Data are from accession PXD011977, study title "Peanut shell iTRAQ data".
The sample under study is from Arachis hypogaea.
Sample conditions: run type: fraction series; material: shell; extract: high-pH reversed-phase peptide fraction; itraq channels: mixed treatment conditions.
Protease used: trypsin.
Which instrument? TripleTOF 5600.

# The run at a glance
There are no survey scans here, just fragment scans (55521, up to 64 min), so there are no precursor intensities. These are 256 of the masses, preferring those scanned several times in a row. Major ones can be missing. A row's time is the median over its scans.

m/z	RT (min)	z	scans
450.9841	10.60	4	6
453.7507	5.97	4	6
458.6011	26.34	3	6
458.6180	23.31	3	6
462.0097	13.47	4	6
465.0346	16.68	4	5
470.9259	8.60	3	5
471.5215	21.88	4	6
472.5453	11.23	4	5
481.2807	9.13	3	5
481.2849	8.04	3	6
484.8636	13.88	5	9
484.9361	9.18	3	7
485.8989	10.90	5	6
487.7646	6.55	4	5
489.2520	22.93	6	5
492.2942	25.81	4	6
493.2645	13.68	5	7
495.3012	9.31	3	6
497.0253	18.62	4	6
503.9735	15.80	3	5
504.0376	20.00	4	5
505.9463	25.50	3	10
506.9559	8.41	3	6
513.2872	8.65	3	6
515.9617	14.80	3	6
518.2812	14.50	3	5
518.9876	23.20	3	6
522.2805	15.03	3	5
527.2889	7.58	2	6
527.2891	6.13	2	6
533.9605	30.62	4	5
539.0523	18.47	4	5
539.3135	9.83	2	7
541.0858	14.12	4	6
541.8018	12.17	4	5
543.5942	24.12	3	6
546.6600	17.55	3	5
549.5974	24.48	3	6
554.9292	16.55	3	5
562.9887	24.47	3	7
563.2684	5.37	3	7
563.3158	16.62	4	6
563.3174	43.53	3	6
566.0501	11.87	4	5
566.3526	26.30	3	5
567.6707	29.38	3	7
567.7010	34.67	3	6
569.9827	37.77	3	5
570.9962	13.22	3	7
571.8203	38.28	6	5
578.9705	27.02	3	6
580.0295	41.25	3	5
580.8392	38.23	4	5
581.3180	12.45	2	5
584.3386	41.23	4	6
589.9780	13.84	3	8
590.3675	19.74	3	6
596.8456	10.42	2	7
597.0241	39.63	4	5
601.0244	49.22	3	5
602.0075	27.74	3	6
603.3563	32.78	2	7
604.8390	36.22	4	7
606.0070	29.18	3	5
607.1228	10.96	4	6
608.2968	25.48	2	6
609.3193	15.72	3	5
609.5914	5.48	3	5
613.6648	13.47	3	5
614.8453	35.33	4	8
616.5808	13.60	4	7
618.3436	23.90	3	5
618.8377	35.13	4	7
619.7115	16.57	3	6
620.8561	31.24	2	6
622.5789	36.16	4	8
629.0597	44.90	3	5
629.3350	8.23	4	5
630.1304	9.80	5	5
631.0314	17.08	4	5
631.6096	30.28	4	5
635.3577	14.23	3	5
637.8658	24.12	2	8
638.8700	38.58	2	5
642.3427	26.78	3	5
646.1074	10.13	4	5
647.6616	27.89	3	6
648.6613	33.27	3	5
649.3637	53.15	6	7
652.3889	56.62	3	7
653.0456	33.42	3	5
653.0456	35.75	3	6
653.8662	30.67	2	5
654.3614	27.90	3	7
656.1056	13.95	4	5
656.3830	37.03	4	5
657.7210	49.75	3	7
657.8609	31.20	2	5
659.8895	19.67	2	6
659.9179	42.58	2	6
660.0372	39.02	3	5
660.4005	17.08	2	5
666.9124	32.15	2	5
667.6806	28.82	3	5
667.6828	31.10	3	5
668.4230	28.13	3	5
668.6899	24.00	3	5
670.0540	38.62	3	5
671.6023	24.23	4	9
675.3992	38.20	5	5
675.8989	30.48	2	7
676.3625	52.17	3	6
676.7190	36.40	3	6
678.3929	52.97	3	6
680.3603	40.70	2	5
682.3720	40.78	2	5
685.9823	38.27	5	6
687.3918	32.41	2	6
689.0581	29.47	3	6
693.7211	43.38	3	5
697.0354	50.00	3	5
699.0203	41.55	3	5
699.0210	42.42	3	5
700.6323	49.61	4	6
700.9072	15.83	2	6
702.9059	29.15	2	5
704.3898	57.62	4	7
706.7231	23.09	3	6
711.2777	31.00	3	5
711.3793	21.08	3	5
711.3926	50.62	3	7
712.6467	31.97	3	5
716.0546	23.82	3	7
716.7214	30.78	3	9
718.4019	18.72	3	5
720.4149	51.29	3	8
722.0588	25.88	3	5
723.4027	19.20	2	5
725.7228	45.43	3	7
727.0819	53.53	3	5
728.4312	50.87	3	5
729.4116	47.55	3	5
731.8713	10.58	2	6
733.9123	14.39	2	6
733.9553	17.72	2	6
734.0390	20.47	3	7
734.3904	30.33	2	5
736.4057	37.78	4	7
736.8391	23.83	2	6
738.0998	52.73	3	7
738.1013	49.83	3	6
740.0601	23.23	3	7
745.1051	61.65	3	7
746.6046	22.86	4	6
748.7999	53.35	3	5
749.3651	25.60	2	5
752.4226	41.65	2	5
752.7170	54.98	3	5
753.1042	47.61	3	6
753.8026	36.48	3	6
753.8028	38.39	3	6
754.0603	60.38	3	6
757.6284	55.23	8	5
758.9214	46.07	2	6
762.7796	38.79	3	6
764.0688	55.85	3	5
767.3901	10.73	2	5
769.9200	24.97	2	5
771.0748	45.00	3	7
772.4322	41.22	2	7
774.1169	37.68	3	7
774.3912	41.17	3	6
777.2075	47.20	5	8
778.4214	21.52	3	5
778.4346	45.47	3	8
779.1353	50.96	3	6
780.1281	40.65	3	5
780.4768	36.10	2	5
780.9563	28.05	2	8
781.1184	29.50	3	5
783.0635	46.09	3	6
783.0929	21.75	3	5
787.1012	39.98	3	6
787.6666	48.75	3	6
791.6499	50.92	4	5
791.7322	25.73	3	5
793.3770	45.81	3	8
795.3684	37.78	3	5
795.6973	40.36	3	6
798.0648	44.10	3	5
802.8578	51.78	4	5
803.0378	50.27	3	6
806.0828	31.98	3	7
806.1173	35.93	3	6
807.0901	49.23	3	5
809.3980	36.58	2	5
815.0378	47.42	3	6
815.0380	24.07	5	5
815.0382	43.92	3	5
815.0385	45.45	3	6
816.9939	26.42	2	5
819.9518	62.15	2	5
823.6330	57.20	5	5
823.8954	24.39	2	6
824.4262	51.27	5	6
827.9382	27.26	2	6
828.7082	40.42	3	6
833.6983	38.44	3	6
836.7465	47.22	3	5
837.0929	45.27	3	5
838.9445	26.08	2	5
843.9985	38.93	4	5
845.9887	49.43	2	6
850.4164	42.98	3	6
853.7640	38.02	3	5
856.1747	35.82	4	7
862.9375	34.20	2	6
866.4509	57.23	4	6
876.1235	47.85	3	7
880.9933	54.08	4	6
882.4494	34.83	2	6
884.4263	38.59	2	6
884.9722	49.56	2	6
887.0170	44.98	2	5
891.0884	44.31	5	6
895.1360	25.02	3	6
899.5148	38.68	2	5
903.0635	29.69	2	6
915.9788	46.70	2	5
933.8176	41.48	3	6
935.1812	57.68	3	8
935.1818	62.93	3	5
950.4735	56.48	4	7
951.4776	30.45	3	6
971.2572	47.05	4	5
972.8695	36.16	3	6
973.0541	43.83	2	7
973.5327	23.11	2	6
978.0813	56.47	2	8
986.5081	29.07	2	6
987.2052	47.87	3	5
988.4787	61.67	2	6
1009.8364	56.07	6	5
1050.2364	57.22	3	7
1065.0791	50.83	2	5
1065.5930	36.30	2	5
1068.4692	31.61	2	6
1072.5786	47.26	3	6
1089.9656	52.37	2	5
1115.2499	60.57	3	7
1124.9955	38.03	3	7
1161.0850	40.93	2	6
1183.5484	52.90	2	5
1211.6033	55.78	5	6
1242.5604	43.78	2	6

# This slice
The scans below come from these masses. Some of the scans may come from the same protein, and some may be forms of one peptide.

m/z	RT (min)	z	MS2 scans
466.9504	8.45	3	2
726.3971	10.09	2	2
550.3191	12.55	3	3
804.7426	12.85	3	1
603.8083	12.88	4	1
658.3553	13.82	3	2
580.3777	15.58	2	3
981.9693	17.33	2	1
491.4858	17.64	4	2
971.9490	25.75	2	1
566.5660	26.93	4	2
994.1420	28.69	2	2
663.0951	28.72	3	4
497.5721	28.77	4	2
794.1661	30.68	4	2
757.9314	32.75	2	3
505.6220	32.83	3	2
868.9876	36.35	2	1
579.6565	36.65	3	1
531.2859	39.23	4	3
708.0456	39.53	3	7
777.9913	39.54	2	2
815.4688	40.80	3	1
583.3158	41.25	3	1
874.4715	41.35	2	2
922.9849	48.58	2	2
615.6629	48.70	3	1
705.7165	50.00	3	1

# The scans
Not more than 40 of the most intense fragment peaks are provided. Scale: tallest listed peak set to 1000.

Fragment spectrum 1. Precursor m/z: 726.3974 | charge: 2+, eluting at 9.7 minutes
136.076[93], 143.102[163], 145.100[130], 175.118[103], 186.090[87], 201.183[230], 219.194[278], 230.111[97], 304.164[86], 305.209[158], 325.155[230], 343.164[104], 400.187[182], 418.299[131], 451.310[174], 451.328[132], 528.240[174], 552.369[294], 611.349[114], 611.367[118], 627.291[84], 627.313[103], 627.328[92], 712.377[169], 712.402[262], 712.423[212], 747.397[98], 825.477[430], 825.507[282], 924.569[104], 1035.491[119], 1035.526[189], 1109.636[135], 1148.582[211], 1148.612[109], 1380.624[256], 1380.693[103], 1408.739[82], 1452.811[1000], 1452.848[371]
ID: (+42.01)-ATQGQVITC(+57.02)K(+304.21), 0.99
Protein: S-(hydroxymethyl)glutathione dehydrogenase (Ahy_A06g027814, A0A445CPZ0)
Peak assignments:
mz,ion
325.155,b3-H2O
343.164,b3
400.187,b4
451.310,y1
528.240,b5
611.349,y2
627.313,b6
712.402,y3
825.477,y4
924.569,y5
1109.636,y7

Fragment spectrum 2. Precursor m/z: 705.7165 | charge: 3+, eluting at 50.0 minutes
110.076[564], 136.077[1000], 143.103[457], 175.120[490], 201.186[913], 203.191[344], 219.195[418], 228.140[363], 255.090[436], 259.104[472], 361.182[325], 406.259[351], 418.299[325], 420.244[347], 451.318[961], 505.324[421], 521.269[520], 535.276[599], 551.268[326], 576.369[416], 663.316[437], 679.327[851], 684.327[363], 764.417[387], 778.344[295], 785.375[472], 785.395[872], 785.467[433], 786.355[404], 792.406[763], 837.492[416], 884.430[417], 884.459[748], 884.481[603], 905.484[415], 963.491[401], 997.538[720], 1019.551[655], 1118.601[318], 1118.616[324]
ID: no confident match

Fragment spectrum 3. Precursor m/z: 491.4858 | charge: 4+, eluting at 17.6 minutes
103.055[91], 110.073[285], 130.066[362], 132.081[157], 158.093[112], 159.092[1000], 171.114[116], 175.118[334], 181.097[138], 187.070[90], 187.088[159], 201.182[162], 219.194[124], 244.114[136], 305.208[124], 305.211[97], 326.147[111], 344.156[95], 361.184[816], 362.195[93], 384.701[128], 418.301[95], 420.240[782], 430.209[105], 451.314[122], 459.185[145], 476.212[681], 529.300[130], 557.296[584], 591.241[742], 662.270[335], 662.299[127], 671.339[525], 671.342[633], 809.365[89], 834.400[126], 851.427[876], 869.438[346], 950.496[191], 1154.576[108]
ID: (+304.21)-DHNPTVWFADN(+0.98)GER, 0.99
Protein: Eukaryotic translation initiation factor 3 subunit I (Ahy_B03g061977, A0A444ZSN4)
Peak assignments:
mz,ion
110.073,Imm-H
158.093,y1-NH3
159.092,Imm-W
175.118,y1
181.097,y3^2
187.070,int AD
305.211,tag ion
344.156,y3-NH3
361.184,y3
384.701,b4^2
420.240,b1
459.185,y4-NH3
476.212,y4
529.300,a2
557.296,b2
591.241,y5
662.270,y6
671.342,b3
851.427,b5-H2O
869.438,b5
950.496,b6-H2O
1154.576,b7

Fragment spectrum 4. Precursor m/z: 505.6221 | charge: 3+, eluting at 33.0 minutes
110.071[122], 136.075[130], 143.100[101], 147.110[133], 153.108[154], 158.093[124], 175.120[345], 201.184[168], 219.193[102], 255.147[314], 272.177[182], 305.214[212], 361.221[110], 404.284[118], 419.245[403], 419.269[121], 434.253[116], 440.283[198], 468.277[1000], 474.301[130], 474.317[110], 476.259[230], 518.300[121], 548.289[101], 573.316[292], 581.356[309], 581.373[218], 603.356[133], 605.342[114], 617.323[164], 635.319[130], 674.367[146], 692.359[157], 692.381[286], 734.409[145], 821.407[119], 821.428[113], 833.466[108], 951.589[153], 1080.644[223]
ID: (+304.21)-YILESSVFPR, 0.99
Protein: Caffeoyl-CoA O-methyltransferase (Ahy_B02g060340, A0A445AIC6)
Peak assignments:
mz,ion
136.075,Imm-Y
158.093,y1-NH3
175.120,y1
255.147,y2-NH3
272.177,y2
305.214,tag ion
419.245,y3
440.283,a1
468.277,b1
518.300,y4
581.356,b2
605.342,y5
674.367,y6-H2O
692.381,y6
821.407,y7

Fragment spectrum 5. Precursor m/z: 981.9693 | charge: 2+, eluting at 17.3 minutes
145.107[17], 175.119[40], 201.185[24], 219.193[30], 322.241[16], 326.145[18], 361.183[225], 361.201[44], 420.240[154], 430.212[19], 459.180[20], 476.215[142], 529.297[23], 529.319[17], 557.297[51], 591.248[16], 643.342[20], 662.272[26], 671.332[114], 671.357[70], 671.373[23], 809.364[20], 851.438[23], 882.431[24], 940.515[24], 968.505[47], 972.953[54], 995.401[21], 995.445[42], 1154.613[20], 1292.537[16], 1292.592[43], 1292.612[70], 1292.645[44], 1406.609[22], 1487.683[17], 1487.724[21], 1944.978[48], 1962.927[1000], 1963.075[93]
Same neutral mass as scan 3, at another charge and at about the same time. Recurring here: scan 3's b1, b2, b3, y1, y3, y4, y5 and y6.
ID: (+304.21)-DHNPTVWFADN(+0.98)GER, 0.99
Protein: Eukaryotic translation initiation factor 3 subunit I (Ahy_B03g061977, A0A444ZSN4)
Peak assignments:
mz,ion
175.119,y1
361.183,y3
420.240,b1
459.180,y4-NH3
476.215,y4
529.297,a2
557.297,b2
591.248,y5
643.342,a3
662.272,y6
671.332,b3
851.438,b5-H2O
940.515,a6
968.505,b6
972.953,prec-H2O^2
1292.592,y11
1406.609,y12
1487.724,b10
1962.927,prec

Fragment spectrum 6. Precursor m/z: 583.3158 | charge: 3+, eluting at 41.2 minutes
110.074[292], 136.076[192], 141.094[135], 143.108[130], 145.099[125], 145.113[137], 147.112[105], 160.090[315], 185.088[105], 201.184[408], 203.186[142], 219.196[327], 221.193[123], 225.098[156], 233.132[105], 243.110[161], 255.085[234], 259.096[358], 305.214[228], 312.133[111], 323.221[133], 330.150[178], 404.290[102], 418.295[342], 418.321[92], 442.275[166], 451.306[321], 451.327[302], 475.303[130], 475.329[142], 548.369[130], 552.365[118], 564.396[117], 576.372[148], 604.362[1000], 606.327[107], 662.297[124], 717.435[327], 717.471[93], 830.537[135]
ID: (+304.21)-LGEILQQGFQSHS, 0.99
Protein: Phosphatidate cytidylyltransferase (Ahy_A04g021136, A0A445DJH5)
Peak assignments:
mz,ion
110.074,Imm-H
225.098,y2-H2O
243.110,y2
305.214,tag ion
312.133,y3-H2O
418.295,b1
576.372,a3
604.362,b3
662.297,y6
717.435,b4
830.537,b5

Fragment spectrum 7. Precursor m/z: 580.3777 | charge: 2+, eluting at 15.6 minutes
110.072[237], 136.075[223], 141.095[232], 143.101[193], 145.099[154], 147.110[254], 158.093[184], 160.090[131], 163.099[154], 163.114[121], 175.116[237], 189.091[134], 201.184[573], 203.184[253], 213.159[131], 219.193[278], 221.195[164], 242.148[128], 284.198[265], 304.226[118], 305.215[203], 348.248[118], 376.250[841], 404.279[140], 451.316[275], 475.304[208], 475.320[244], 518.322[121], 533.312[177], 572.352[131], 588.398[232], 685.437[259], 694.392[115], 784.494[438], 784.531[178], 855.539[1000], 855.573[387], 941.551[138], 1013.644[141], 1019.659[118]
ID: (+304.21)-AVIVLQGR, 0.95
Protein: 60S ribosomal protein L27 (Ahy_B09g094651, A0A444XBZ0)
Peak assignments:
mz,ion
158.093,y1-NH3
175.116,y1
305.215,tag ion
348.248,a1
376.250,b1
475.320,b2
572.352,y5
588.398,b3
685.437,y6
784.494,y7

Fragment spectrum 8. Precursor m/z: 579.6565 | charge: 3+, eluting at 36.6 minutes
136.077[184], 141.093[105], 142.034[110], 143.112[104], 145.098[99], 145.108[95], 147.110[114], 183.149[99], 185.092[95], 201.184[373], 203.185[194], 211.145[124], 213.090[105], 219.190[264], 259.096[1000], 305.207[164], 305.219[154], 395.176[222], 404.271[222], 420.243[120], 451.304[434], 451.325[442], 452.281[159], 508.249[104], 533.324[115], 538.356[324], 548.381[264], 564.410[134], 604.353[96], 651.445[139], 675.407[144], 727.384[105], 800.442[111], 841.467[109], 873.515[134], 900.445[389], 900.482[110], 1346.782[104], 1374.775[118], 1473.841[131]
ID: (+304.21)-FMSGLPDFSK(+304.21), 0.90
Protein: Phosphatidate cytidylyltransferase (Ahy_A04g021136, A0A445DJH5)
Peak assignments:
mz,ion
451.325,y1
452.281,b1
538.356,y2
727.384,b4
800.442,y4

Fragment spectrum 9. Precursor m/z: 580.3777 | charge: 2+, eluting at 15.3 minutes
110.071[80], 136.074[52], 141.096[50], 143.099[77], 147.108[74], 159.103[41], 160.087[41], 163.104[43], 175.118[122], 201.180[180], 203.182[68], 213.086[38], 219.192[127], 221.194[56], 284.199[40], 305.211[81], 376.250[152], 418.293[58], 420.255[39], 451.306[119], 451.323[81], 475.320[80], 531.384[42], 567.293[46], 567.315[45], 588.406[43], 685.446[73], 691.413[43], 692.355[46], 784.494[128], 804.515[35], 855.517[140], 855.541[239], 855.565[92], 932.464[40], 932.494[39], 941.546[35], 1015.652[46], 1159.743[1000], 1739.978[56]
The same precursor as scan 7 and at about the same time. Recurring here: that scan's b1, b2, b3, y1, y6 and y7.
ID: (+304.21)-AVIVLQGR, 0.95
Protein: 60S ribosomal protein L27 (Ahy_B09g094651, A0A444XBZ0)
Peak assignments:
mz,ion
175.118,y1
305.211,tag ion
376.250,b1
475.320,b2
588.406,b3
685.446,y6
784.494,y7
1159.743,prec

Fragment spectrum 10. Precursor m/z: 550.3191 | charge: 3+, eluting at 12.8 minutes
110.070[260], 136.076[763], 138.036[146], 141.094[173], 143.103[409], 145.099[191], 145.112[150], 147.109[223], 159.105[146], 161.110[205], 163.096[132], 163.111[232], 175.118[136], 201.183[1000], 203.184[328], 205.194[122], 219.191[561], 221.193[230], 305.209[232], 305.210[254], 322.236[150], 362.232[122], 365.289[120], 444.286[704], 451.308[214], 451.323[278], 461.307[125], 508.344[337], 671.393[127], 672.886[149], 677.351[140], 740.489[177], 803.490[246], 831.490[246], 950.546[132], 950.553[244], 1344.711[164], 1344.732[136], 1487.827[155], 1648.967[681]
ID: (+304.21)-RPLC(+57.02)FYGK(+304.21), 0.90
Protein: Tyrosinase copper-binding domain-containing protein (Ahy_A03g010959, A0A445DP80)
Peak assignments:
mz,ion
136.076,Imm-Y
451.323,y1
508.344,y2
803.490,a4
831.490,b4
1648.967,prec

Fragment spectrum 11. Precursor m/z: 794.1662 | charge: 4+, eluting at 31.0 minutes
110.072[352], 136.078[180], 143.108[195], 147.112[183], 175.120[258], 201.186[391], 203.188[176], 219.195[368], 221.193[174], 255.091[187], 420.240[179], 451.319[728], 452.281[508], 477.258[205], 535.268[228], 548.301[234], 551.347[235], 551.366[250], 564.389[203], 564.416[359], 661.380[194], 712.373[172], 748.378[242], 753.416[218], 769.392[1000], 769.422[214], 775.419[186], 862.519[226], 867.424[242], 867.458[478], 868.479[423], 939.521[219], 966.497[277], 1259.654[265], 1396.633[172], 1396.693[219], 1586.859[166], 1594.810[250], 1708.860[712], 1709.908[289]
ID: (+304.21)-GDALNASYYHVVNPLTNTAVGAEVTHR, 0.90
Protein: Mitochondrial outer membrane protein porin (Ahy_B04g073346, A0A444ZQB7)
Peak assignments:
mz,ion
110.072,Imm-H
136.078,Imm-Y
175.120,y1
477.258,b2
548.301,b3
661.380,b4
712.373,y6
748.378,b11^2
769.392,y7
775.419,b5
868.479,y8
1396.693,b10
1594.810,b12
1708.860,b13

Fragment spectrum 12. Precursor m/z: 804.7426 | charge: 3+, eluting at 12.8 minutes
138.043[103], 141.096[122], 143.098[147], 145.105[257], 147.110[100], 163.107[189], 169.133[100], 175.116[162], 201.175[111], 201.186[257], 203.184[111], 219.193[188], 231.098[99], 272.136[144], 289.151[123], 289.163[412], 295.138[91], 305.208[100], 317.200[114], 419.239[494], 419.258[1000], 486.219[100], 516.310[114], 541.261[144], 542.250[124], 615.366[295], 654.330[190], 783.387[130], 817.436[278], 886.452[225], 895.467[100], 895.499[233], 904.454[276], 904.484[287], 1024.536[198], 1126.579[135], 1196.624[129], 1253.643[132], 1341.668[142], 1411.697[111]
ID: (+304.21)-NPVSDSPASGATELQLHDNR, 0.99
Protein: GBF-interacting protein 1 N-terminal domain-containing protein (DS421_19g647170, A0A6B9V6C6)
Peak assignments:
mz,ion
175.116,y1
231.098,int TE
272.136,y2-NH3
289.163,y2
419.258,b1
486.219,int PVSDS
516.310,b2
615.366,b3
654.330,y5
817.436,b5
886.452,b6-H2O
895.467,y7
904.454,b6
1024.536,y8
1196.624,y10
1253.643,y11
1411.697,y13

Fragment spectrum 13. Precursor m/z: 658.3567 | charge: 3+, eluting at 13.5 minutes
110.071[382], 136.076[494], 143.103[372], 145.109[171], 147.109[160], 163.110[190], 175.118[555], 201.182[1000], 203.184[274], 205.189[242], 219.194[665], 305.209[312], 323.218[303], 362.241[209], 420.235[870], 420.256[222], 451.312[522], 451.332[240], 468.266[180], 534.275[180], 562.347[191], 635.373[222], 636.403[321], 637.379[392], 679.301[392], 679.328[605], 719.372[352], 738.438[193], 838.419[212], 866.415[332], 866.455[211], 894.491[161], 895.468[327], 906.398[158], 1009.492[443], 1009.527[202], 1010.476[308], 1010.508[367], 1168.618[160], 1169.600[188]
ID: (+304.21)-DNAGGFLQQTGEK(+304.21), 0.99
Protein: Late embryogenesis abundant protein group 3 protein (Ahy_B09g094738, A0A444XC25)
Peak assignments:
mz,ion
305.209,tag ion
420.235,b1
451.312,y1
534.275,b2
562.347,y2-H2O
637.379,y3
719.372,b5
738.438,y4
866.415,b6

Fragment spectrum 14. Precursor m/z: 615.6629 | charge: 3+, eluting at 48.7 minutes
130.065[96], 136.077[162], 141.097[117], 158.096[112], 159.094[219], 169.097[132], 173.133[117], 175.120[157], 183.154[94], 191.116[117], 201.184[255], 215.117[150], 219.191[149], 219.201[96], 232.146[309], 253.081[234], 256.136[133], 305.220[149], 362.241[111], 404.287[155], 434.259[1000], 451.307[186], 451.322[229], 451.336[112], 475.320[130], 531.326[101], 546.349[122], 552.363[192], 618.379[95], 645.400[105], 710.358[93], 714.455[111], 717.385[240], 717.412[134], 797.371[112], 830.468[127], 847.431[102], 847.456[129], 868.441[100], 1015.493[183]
ID: (+304.21)-EPWIFASLSYDGR, 0.90
Protein: EIPR1-like beta-propeller domain-containing protein (Ahy_A01g002730, A0A445ERI0)
Peak assignments:
mz,ion
136.077,Imm-Y
159.094,Imm-W
175.120,y1
215.117,y2-NH3
434.259,b1
710.358,y6
717.385,b3
797.371,y7
830.468,b4
1015.493,y9

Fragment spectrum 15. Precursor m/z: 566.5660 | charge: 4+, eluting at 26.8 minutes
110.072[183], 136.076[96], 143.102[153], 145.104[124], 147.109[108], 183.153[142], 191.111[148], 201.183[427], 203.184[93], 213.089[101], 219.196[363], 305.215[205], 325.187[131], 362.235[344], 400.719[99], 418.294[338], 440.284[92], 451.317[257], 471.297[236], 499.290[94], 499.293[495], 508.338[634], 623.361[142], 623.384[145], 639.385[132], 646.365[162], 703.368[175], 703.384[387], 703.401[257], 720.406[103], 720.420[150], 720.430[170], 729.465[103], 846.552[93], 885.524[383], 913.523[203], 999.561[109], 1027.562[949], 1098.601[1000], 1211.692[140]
ID: (+304.21)-GHFGPINALAFNPDGK(+304.21), 0.99
Protein: Eukaryotic translation initiation factor 3 subunit I (Ahy_B03g061977, A0A444ZSN4)
Peak assignments:
mz,ion
110.072,Imm-H
213.089,int PD
305.215,tag ion
325.187,int PIN
362.235,b1
400.719,b5^2
451.317,y1
471.297,a2
499.293,b2
508.338,y2
623.361,y3
646.365,b3
703.384,b4
703.401,y4-NH3
720.420,y4
885.524,a6
913.523,b6
1027.562,b7
1098.601,b8
1211.692,b9

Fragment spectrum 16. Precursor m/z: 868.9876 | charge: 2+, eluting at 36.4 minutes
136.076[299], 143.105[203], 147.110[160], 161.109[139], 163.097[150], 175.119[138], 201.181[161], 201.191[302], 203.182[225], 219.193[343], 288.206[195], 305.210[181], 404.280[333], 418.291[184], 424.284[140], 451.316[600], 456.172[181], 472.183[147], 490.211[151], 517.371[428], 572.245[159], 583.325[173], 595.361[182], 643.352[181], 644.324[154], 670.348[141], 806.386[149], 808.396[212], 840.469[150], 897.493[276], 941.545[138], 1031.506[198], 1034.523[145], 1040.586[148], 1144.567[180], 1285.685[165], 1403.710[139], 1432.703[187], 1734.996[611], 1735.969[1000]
ID: (+304.21)-FMSGLPDFSK(+304.21), 0.99
Protein: Phosphatidate cytidylyltransferase (Ahy_A04g021136, A0A445DJH5)
Peak assignments:
mz,ion
424.284,a1
451.316,y1
583.325,b2
643.352,y9^2
670.348,b3
840.469,b5
897.493,y5
1034.523,b7-H2O
1285.685,y9

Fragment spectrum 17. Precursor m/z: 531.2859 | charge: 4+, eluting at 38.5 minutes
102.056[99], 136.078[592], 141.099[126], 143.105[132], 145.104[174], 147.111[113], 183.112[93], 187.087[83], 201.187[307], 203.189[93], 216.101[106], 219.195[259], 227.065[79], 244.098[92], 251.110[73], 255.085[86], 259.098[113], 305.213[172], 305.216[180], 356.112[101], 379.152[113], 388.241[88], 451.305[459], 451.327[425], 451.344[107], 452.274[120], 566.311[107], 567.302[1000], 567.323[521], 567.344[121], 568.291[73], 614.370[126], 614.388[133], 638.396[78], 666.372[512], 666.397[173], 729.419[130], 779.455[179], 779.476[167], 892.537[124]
ID: (+304.21)-FDVLINEEEDYK(+304.21), 0.99
Protein: Tyrosinase copper-binding domain-containing protein (Ahy_A03g010959, A0A445DP80)
Peak assignments:
mz,ion
102.056,Imm-E
136.078,Imm-Y
305.213,tag ion
451.327,y1
452.274,b1
567.302,b2
614.388,y2
666.372,b3
729.419,y3
779.455,b4
892.537,b5

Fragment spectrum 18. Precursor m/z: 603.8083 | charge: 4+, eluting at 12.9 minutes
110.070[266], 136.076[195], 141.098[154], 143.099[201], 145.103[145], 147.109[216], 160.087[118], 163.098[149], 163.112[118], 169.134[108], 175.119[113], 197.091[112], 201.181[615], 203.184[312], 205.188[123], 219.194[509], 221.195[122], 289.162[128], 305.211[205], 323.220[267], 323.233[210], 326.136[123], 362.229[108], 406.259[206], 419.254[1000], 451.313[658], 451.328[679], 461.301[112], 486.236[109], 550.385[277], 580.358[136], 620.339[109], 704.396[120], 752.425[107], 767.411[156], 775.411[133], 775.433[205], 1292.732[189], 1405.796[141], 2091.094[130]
Same neutral mass as scan 12, at another charge and at about the same time. Recurring here: that scan's b1, y1 and y2.
ID: (+304.21)-NPVSDSPASGATELQLHDNR, 0.60
Protein: GBF-interacting protein 1 N-terminal domain-containing protein (DS421_19g647170, A0A6B9V6C6), if the peptide is right
Peak assignments:
mz,ion
110.070,Imm-H
175.119,y1
289.162,y2
305.211,tag ion
419.254,b1

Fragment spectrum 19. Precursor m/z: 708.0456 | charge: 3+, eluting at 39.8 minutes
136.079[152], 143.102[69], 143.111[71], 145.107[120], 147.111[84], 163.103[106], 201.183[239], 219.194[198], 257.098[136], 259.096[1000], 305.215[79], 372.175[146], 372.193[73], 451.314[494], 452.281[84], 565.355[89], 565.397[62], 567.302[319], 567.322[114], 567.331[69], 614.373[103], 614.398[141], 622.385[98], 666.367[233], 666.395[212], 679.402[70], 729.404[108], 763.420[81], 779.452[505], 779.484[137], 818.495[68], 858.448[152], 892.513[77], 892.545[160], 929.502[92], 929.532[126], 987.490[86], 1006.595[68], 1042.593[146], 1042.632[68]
The same neutral mass as scan 17, at another charge. Shared peaks include that scan's b1, b2, b3, b4, b5, y2 and y3.
ID: (+304.21)-FDVLINEEEDYK(+304.21), 0.99
Protein: Tyrosinase copper-binding domain-containing protein (Ahy_A03g010959, A0A445DP80)
Peak assignments:
mz,ion
136.079,Imm-Y
451.314,y1
452.281,b1
567.302,b2
614.373,y2
666.367,b3
729.404,y3
779.452,b4
858.448,y4
892.545,b5
987.490,y5
1006.595,b6

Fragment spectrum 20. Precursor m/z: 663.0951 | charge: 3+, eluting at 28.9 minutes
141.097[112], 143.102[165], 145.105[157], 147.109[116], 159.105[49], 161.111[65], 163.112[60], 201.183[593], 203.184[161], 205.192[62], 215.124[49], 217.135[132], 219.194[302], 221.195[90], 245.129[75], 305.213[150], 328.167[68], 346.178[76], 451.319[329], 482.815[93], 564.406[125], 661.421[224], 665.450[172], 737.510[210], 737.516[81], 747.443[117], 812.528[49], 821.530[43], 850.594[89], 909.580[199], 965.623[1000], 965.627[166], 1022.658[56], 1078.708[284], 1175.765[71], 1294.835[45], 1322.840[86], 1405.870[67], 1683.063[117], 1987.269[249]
ID: (+304.21)-K(+304.21)LDLPFTLK(+304.21), 0.99
Protein: Tyrosinase copper-binding domain-containing protein (Ahy_A03g010959, A0A445DP80)
Peak assignments:
mz,ion
217.135,int PF-CO
245.129,int PF
305.213,tag ion
328.167,int PFT-H2O
346.178,int PFT
451.319,y1
564.406,y2
665.450,y3
737.510,b1
812.528,y4
850.594,b2
909.580,y5
965.623,b3
1022.658,y6
1078.708,b4
1175.765,b5
1294.835,a6
1322.840,b6
1405.870,b7-H2O
1987.269,prec

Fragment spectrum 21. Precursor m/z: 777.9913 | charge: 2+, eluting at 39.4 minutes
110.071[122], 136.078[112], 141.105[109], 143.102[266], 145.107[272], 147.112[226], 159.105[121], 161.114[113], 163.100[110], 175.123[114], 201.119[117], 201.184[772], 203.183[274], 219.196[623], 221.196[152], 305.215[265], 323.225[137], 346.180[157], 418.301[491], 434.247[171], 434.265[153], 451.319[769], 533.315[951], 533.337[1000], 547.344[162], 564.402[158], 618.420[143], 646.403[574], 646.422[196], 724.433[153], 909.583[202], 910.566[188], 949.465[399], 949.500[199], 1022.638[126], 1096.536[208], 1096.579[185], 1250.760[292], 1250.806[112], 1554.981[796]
Compared with scan 20, this peptide measures about 432.30 Da lighter. The peaks in common include scan 20's y1, y2, y5 and y6. Shifted by that mass: that scan's b2 to 418.301 (b1 here), b3 to 533.315 (b2 here), b4 to 646.403 (b3 here).
ID: (+304.21)-LDLPFTLK(+304.21), 0.99
Protein: Tyrosinase copper-binding domain-containing protein (Ahy_A03g010959, A0A445DP80)
Peak assignments:
mz,ion
418.301,b1
451.319,y1
533.315,b2
564.402,y2
618.420,a3
646.403,b3
909.583,y5
1022.638,y6

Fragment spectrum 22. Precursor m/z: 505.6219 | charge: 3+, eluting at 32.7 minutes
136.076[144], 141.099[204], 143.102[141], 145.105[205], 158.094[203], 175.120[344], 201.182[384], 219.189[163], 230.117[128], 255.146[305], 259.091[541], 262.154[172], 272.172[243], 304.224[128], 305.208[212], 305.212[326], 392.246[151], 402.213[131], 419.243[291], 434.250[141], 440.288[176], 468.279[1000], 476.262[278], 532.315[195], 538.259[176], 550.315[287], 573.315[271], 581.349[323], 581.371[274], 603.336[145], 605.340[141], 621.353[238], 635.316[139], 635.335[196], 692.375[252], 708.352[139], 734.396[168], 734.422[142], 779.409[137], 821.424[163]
Same precursor as scan 4 and at about the same time. Shared peaks include scan 4's b1, y1, y2, y3, y5, y6 and y7.
ID: (+304.21)-YILESSVFPR, 0.99
Protein: Caffeoyl-CoA O-methyltransferase (Ahy_B02g060340, A0A445AIC6)
Peak assignments:
mz,ion
136.076,Imm-Y
158.094,y1-NH3
175.120,y1
255.146,y2-NH3
272.172,y2
305.212,tag ion
402.213,y3-NH3
419.243,y3
440.288,a1
468.279,b1
581.371,b2
605.340,y5
692.375,y6
821.424,y7

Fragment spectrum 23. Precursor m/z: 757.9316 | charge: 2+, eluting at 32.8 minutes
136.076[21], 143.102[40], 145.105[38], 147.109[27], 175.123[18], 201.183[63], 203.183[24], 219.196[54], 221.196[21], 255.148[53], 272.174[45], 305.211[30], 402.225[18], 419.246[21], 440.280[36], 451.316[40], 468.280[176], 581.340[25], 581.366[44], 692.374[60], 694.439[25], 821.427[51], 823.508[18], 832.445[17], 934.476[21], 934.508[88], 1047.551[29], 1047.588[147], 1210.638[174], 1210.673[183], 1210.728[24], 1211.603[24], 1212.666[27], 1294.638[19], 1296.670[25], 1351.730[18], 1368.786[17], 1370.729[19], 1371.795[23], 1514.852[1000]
The same neutral mass as scan 4, at another charge and at about the same time. Shared peaks include that scan's b1, b2, y1, y2, y3 and y6.
ID: (+304.21)-YILESSVFPR, 0.99
Protein: Caffeoyl-CoA O-methyltransferase (Ahy_B02g060340, A0A445AIC6)
Peak assignments:
mz,ion
136.076,Imm-Y
175.123,y1
255.148,y2-NH3
272.174,y2
402.225,y3-NH3
419.246,y3
440.280,a1
468.280,b1
581.366,b2
692.374,y6
694.439,b3
821.427,y7
823.508,b4
934.508,y8
1047.588,y9

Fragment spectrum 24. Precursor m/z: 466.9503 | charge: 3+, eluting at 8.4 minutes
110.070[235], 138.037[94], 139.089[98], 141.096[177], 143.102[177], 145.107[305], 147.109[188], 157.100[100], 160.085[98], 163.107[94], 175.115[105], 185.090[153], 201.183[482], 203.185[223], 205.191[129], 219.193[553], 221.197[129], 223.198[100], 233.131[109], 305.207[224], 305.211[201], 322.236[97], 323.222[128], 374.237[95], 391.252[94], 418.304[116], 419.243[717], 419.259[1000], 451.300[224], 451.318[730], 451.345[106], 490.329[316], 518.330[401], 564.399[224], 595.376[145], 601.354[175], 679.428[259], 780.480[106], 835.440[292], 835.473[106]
ID: (+304.21)-NVTTDIK(+304.21), 0.99
Protein: Mitochondrial outer membrane protein porin (Ahy_B04g073346, A0A444ZQB7)
Peak assignments:
mz,ion
305.211,tag ion
419.259,b1
451.318,y1
490.329,a2
518.330,b2
564.399,y2
601.354,b3-H2O
679.428,y3
780.480,y4
835.440,b5

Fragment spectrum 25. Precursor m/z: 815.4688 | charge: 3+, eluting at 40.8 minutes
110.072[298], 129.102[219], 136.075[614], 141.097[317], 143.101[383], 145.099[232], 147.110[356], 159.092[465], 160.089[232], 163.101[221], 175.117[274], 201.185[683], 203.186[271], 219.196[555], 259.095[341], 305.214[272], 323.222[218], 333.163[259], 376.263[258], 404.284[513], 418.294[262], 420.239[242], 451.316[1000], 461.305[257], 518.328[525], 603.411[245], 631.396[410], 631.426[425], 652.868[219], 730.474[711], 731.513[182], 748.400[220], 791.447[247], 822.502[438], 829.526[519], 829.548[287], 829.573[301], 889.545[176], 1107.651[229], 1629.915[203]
ID: (+304.21)-VGGIVVYDNTLWGGSVAK(+304.21) picked at isotope +1, 0.95
Protein: Caffeoyl-CoA O-methyltransferase (Ahy_B02g060340, A0A445AIC6)
Peak assignments:
mz,ion
136.075,Imm-Y
159.092,Imm-W
305.214,tag ion
404.284,b1
451.316,y1
461.305,b2
518.328,b3
603.411,y3-H2O
631.396,b4
730.474,b5
822.502,y6
829.548,b6
1107.651,b8

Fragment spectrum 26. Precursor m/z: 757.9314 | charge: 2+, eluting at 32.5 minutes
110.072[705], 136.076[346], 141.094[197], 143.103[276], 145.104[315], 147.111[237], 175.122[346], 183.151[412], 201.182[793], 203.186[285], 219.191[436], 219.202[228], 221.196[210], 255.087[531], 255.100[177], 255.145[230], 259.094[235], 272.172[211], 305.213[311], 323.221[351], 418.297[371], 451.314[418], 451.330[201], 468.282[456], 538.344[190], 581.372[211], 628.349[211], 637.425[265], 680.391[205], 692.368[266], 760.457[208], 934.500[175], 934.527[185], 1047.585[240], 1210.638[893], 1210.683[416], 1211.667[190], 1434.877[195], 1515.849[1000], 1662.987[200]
The same precursor as scan 23 and at about the same time. Shared peaks include that scan's b1, y1, y2, y6, y8 and y9.
ID: (+304.21)-YILESSVFPR, 0.95
Protein: Caffeoyl-CoA O-methyltransferase (Ahy_B02g060340, A0A445AIC6)
Peak assignments:
mz,ion
136.076,Imm-Y
175.122,y1
255.145,y2-NH3
272.172,y2
305.213,tag ion
468.282,b1
692.368,y6
934.500,y8
1047.585,y9

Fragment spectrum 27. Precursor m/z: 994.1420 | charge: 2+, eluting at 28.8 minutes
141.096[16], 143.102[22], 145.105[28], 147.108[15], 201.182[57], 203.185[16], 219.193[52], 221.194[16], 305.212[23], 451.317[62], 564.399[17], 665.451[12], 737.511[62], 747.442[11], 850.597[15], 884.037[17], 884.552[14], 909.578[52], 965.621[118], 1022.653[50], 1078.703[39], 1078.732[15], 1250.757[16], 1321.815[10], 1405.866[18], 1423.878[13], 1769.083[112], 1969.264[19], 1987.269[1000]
The same neutral mass as scan 20, at another charge and at about the same time. Shared peaks include scan 20's b2, b3, b4, y1, y2, y3, y5 and y6.
ID: (+304.21)-K(+304.21)LDLPFTLK(+304.21), 0.99
Protein: Tyrosinase copper-binding domain-containing protein (Ahy_A03g010959, A0A445DP80)
Peak assignments:
mz,ion
305.212,tag ion
451.317,y1
564.399,y2
665.451,y3
737.511,b1
850.597,b2
909.578,y5
965.621,b3
1022.653,y6
1078.703,b4
1250.757,y8
1405.866,b7-H2O
1423.878,b7
1987.269,prec

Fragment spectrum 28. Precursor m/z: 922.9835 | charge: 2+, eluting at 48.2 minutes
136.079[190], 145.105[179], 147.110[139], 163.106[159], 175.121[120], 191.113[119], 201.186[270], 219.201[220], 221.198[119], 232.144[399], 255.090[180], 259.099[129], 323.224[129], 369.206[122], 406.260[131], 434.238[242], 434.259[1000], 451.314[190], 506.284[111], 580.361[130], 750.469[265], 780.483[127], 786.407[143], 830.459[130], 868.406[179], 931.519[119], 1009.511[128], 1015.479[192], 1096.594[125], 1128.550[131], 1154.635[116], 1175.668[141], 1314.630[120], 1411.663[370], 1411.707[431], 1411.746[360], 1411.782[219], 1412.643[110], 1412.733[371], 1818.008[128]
The same neutral mass as scan 14, at another charge and at about the same time. Shared peaks include scan 14's b1, b4, y1 and y9.
ID: (+304.21)-EPWIFASLSYDGR, 0.99
Protein: EIPR1-like beta-propeller domain-containing protein (Ahy_A01g002730, A0A445ERI0)
Peak assignments:
mz,ion
175.121,y1
232.144,y2
406.260,a1
434.259,b1
830.459,b4
868.406,y8
1015.479,y9
1128.550,y10
1314.630,y11
1411.707,y12

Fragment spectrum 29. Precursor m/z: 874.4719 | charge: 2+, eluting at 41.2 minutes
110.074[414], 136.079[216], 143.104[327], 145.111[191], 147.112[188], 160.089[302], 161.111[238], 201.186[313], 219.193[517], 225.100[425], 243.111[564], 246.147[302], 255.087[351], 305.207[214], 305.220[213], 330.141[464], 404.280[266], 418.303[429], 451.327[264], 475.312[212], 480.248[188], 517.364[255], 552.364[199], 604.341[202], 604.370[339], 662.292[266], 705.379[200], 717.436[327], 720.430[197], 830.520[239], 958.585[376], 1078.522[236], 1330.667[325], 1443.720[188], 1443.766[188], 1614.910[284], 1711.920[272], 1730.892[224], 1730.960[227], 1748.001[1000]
Same neutral mass as scan 6, at another charge and at about the same time. Recurring here: that scan's b1, b3, b4, b5, y2 and y6.
ID: (+304.21)-LGEILQQGFQSHS, 0.99
Protein: Phosphatidate cytidylyltransferase (Ahy_A04g021136, A0A445DJH5)
Peak assignments:
mz,ion
225.100,y2-H2O
243.111,y2
330.141,y3
418.303,b1
475.312,b2
604.370,b3
662.292,y6
717.436,b4
830.520,b5
958.585,b6

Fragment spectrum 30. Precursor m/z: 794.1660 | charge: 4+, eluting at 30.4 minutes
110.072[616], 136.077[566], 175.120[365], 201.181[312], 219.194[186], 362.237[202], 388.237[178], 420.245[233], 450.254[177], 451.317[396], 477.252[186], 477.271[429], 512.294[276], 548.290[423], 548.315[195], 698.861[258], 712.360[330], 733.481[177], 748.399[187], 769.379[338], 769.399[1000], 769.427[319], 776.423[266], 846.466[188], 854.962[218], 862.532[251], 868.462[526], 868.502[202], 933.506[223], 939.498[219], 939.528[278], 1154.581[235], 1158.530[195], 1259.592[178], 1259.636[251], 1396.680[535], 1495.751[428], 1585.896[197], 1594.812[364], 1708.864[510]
The same precursor as scan 11. Recurring here: that scan's b3, b10, b12, b13, y1, y6, y7 and y8.
ID: (+304.21)-GDALNASYYHVVNPLTNTAVGAEVTHR, 0.99
Protein: Mitochondrial outer membrane protein porin (Ahy_B04g073346, A0A444ZQB7)
Peak assignments:
mz,ion
110.072,Imm-H
136.077,Imm-Y
175.120,y1
362.237,b1
477.252,b2
512.294,y4
548.290,b3
712.360,y6
769.399,y7
846.466,b6
868.462,y8
933.506,b7
939.498,y9
1154.581,y11
1259.636,b9
1396.680,b10
1495.751,b11
1594.812,b12
1708.864,b13

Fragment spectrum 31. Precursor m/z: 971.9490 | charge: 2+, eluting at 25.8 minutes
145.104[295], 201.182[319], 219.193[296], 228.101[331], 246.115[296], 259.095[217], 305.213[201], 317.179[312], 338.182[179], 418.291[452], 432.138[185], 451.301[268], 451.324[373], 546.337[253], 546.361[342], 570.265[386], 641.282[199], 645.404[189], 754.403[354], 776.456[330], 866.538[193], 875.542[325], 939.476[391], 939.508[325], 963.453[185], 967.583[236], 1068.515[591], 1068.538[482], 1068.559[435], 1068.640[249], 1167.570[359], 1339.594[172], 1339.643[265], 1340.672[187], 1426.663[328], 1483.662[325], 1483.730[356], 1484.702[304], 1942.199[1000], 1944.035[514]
ID: STGVDGSGDVEANLATMYR, 0.99
Protein: Tyrosinase copper-binding domain-containing protein (Ahy_A03g010959, A0A445DP80)
Peak assignments:
mz,ion
228.101,b3-H2O
338.182,y2
570.265,y4
754.403,y6
939.476,y8
1068.515,y9
1167.570,y10
1339.643,y12
1426.663,y13
1483.662,y14

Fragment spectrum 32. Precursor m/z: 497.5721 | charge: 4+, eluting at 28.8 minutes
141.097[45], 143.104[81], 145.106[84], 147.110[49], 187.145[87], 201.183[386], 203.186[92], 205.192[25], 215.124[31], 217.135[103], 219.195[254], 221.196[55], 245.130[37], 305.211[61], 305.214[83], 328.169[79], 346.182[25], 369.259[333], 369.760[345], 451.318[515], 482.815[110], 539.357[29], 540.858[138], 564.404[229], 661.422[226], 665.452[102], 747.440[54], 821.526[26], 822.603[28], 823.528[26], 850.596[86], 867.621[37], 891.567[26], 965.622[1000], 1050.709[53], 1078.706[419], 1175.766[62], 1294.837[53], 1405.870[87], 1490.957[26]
Same neutral mass as scan 20, in a different charge state and at about the same time. Shared peaks include scan 20's b2, b3, b4, b5, y1, y2 and y3.
ID: (+304.21)-K(+304.21)LDLPFTLK(+304.21), 0.99
Protein: Tyrosinase copper-binding domain-containing protein (Ahy_A03g010959, A0A445DP80)
Peak assignments:
mz,ion
217.135,int PF-CO
245.130,int PF
305.214,tag ion
369.259,b1^2
451.318,y1
564.404,y2
665.452,y3
822.603,a2
850.596,b2
891.567,y5-H2O
965.622,b3
1050.709,a4
1078.706,b4
1175.766,b5
1405.870,b7-H2O

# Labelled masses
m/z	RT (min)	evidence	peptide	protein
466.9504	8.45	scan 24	(+304.21)-NVTTDIK(+304.21)	Mitochondrial outer membrane protein porin (A0A444ZQB7)
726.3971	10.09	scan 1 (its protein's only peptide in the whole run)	(+42.01)-ATQGQVITC(+57.02)K(+304.21)	S-(hydroxymethyl)glutathione dehydrogenase (A0A445CPZ0) (rests on one peptide)
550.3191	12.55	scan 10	(+304.21)-RPLC(+57.02)FYGK(+304.21)	Tyrosinase copper-binding domain-containing protein (A0A445DP80)
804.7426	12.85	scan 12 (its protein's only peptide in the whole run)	(+304.21)-NPVSDSPASGATELQLHDNR	GBF-interacting protein 1 N-terminal domain-containing protein (A0A6B9V6C6) (rests on one peptide)
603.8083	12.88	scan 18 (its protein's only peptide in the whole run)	(+304.21)-NPVSDSPASGATELQLHDNR (uncertain)	GBF-interacting protein 1 N-terminal domain-containing protein (A0A6B9V6C6), if the peptide is right (rests on one peptide)
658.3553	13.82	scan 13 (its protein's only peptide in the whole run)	(+304.21)-DNAGGFLQQTGEK(+304.21)	Late embryogenesis abundant protein group 3 protein (A0A444XC25) (rests on one peptide)
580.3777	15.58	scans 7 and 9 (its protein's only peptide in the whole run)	(+304.21)-AVIVLQGR	60S ribosomal protein L27 (A0A444XBZ0) (rests on one peptide)
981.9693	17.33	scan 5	(+304.21)-DHNPTVWFADN(+0.98)GER	Eukaryotic translation initiation factor 3 subunit I (A0A444ZSN4)
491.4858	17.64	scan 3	(+304.21)-DHNPTVWFADN(+0.98)GER	Eukaryotic translation initiation factor 3 subunit I (A0A444ZSN4)
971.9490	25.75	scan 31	STGVDGSGDVEANLATMYR	Tyrosinase copper-binding domain-containing protein (A0A445DP80)
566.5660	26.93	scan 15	(+304.21)-GHFGPINALAFNPDGK(+304.21)	Eukaryotic translation initiation factor 3 subunit I (A0A444ZSN4)
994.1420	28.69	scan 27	(+304.21)-K(+304.21)LDLPFTLK(+304.21)	Tyrosinase copper-binding domain-containing protein (A0A445DP80)
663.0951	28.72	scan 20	(+304.21)-K(+304.21)LDLPFTLK(+304.21)	Tyrosinase copper-binding domain-containing protein (A0A445DP80)
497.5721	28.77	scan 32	(+304.21)-K(+304.21)LDLPFTLK(+304.21)	Tyrosinase copper-binding domain-containing protein (A0A445DP80)
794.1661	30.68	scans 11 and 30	(+304.21)-GDALNASYYHVVNPLTNTAVGAEVTHR	Mitochondrial outer membrane protein porin (A0A444ZQB7)
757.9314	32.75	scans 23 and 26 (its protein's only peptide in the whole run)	(+304.21)-YILESSVFPR	Caffeoyl-CoA O-methyltransferase (A0A445AIC6) (rests on one peptide)
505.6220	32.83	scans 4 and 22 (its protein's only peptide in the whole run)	(+304.21)-YILESSVFPR	Caffeoyl-CoA O-methyltransferase (A0A445AIC6) (rests on one peptide)
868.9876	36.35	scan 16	(+304.21)-FMSGLPDFSK(+304.21)	Phosphatidate cytidylyltransferase (A0A445DJH5)
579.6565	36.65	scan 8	(+304.21)-FMSGLPDFSK(+304.21)	Phosphatidate cytidylyltransferase (A0A445DJH5)
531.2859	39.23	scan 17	(+304.21)-FDVLINEEEDYK(+304.21)	Tyrosinase copper-binding domain-containing protein (A0A445DP80)
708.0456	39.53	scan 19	(+304.21)-FDVLINEEEDYK(+304.21)	Tyrosinase copper-binding domain-containing protein (A0A445DP80)
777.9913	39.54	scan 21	(+304.21)-LDLPFTLK(+304.21)	Tyrosinase copper-binding domain-containing protein (A0A445DP80)
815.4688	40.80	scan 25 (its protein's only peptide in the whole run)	(+304.21)-VGGIVVYDNTLWGGSVAK(+304.21) picked at isotope +1	Caffeoyl-CoA O-methyltransferase (A0A445AIC6) (rests on one peptide)
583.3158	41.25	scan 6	(+304.21)-LGEILQQGFQSHS	Phosphatidate cytidylyltransferase (A0A445DJH5)
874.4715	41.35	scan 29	(+304.21)-LGEILQQGFQSHS	Phosphatidate cytidylyltransferase (A0A445DJH5)
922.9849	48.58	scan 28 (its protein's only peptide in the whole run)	(+304.21)-EPWIFASLSYDGR	EIPR1-like beta-propeller domain-containing protein (A0A445ERI0) (rests on one peptide)
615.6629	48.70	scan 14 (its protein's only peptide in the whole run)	(+304.21)-EPWIFASLSYDGR	EIPR1-like beta-propeller domain-containing protein (A0A445ERI0) (rests on one peptide)
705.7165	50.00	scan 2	unknown	-

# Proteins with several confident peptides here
- Scans 3, 5 and 15: 2 peptides of Eukaryotic translation initiation factor 3 subunit I (Ahy_B03g061977, A0A444ZSN4). These scans cover residues 31-44 and 286-301 of its 432 residues.
- Scans 4, 22, 23, 25 and 26: 2 peptides of Caffeoyl-CoA O-methyltransferase (Ahy_B02g060340, A0A445AIC6). These scans cover residues 23-32 and 173-190 of its 273 residues.
- Scans 6, 8, 16 and 29: 2 peptides of Phosphatidate cytidylyltransferase (Ahy_A04g021136, A0A445DJH5). These scans cover residues 76-85 and 1591-1603 of its 1603 residues.
- Scans 10, 17, 19, 20, 21, 27, 31 and 32: 5 peptides of Tyrosinase copper-binding domain-containing protein (Ahy_A03g010959, A0A445DP80). These scans cover residues 264-282, 289-296, 437-445 and 486-497 of its 573 residues.
- Scans 11, 24 and 30: 2 peptides of Mitochondrial outer membrane protein porin (Ahy_B04g073346, A0A444ZQB7). These scans cover residues 64-70 and 179-205 of its 366 residues.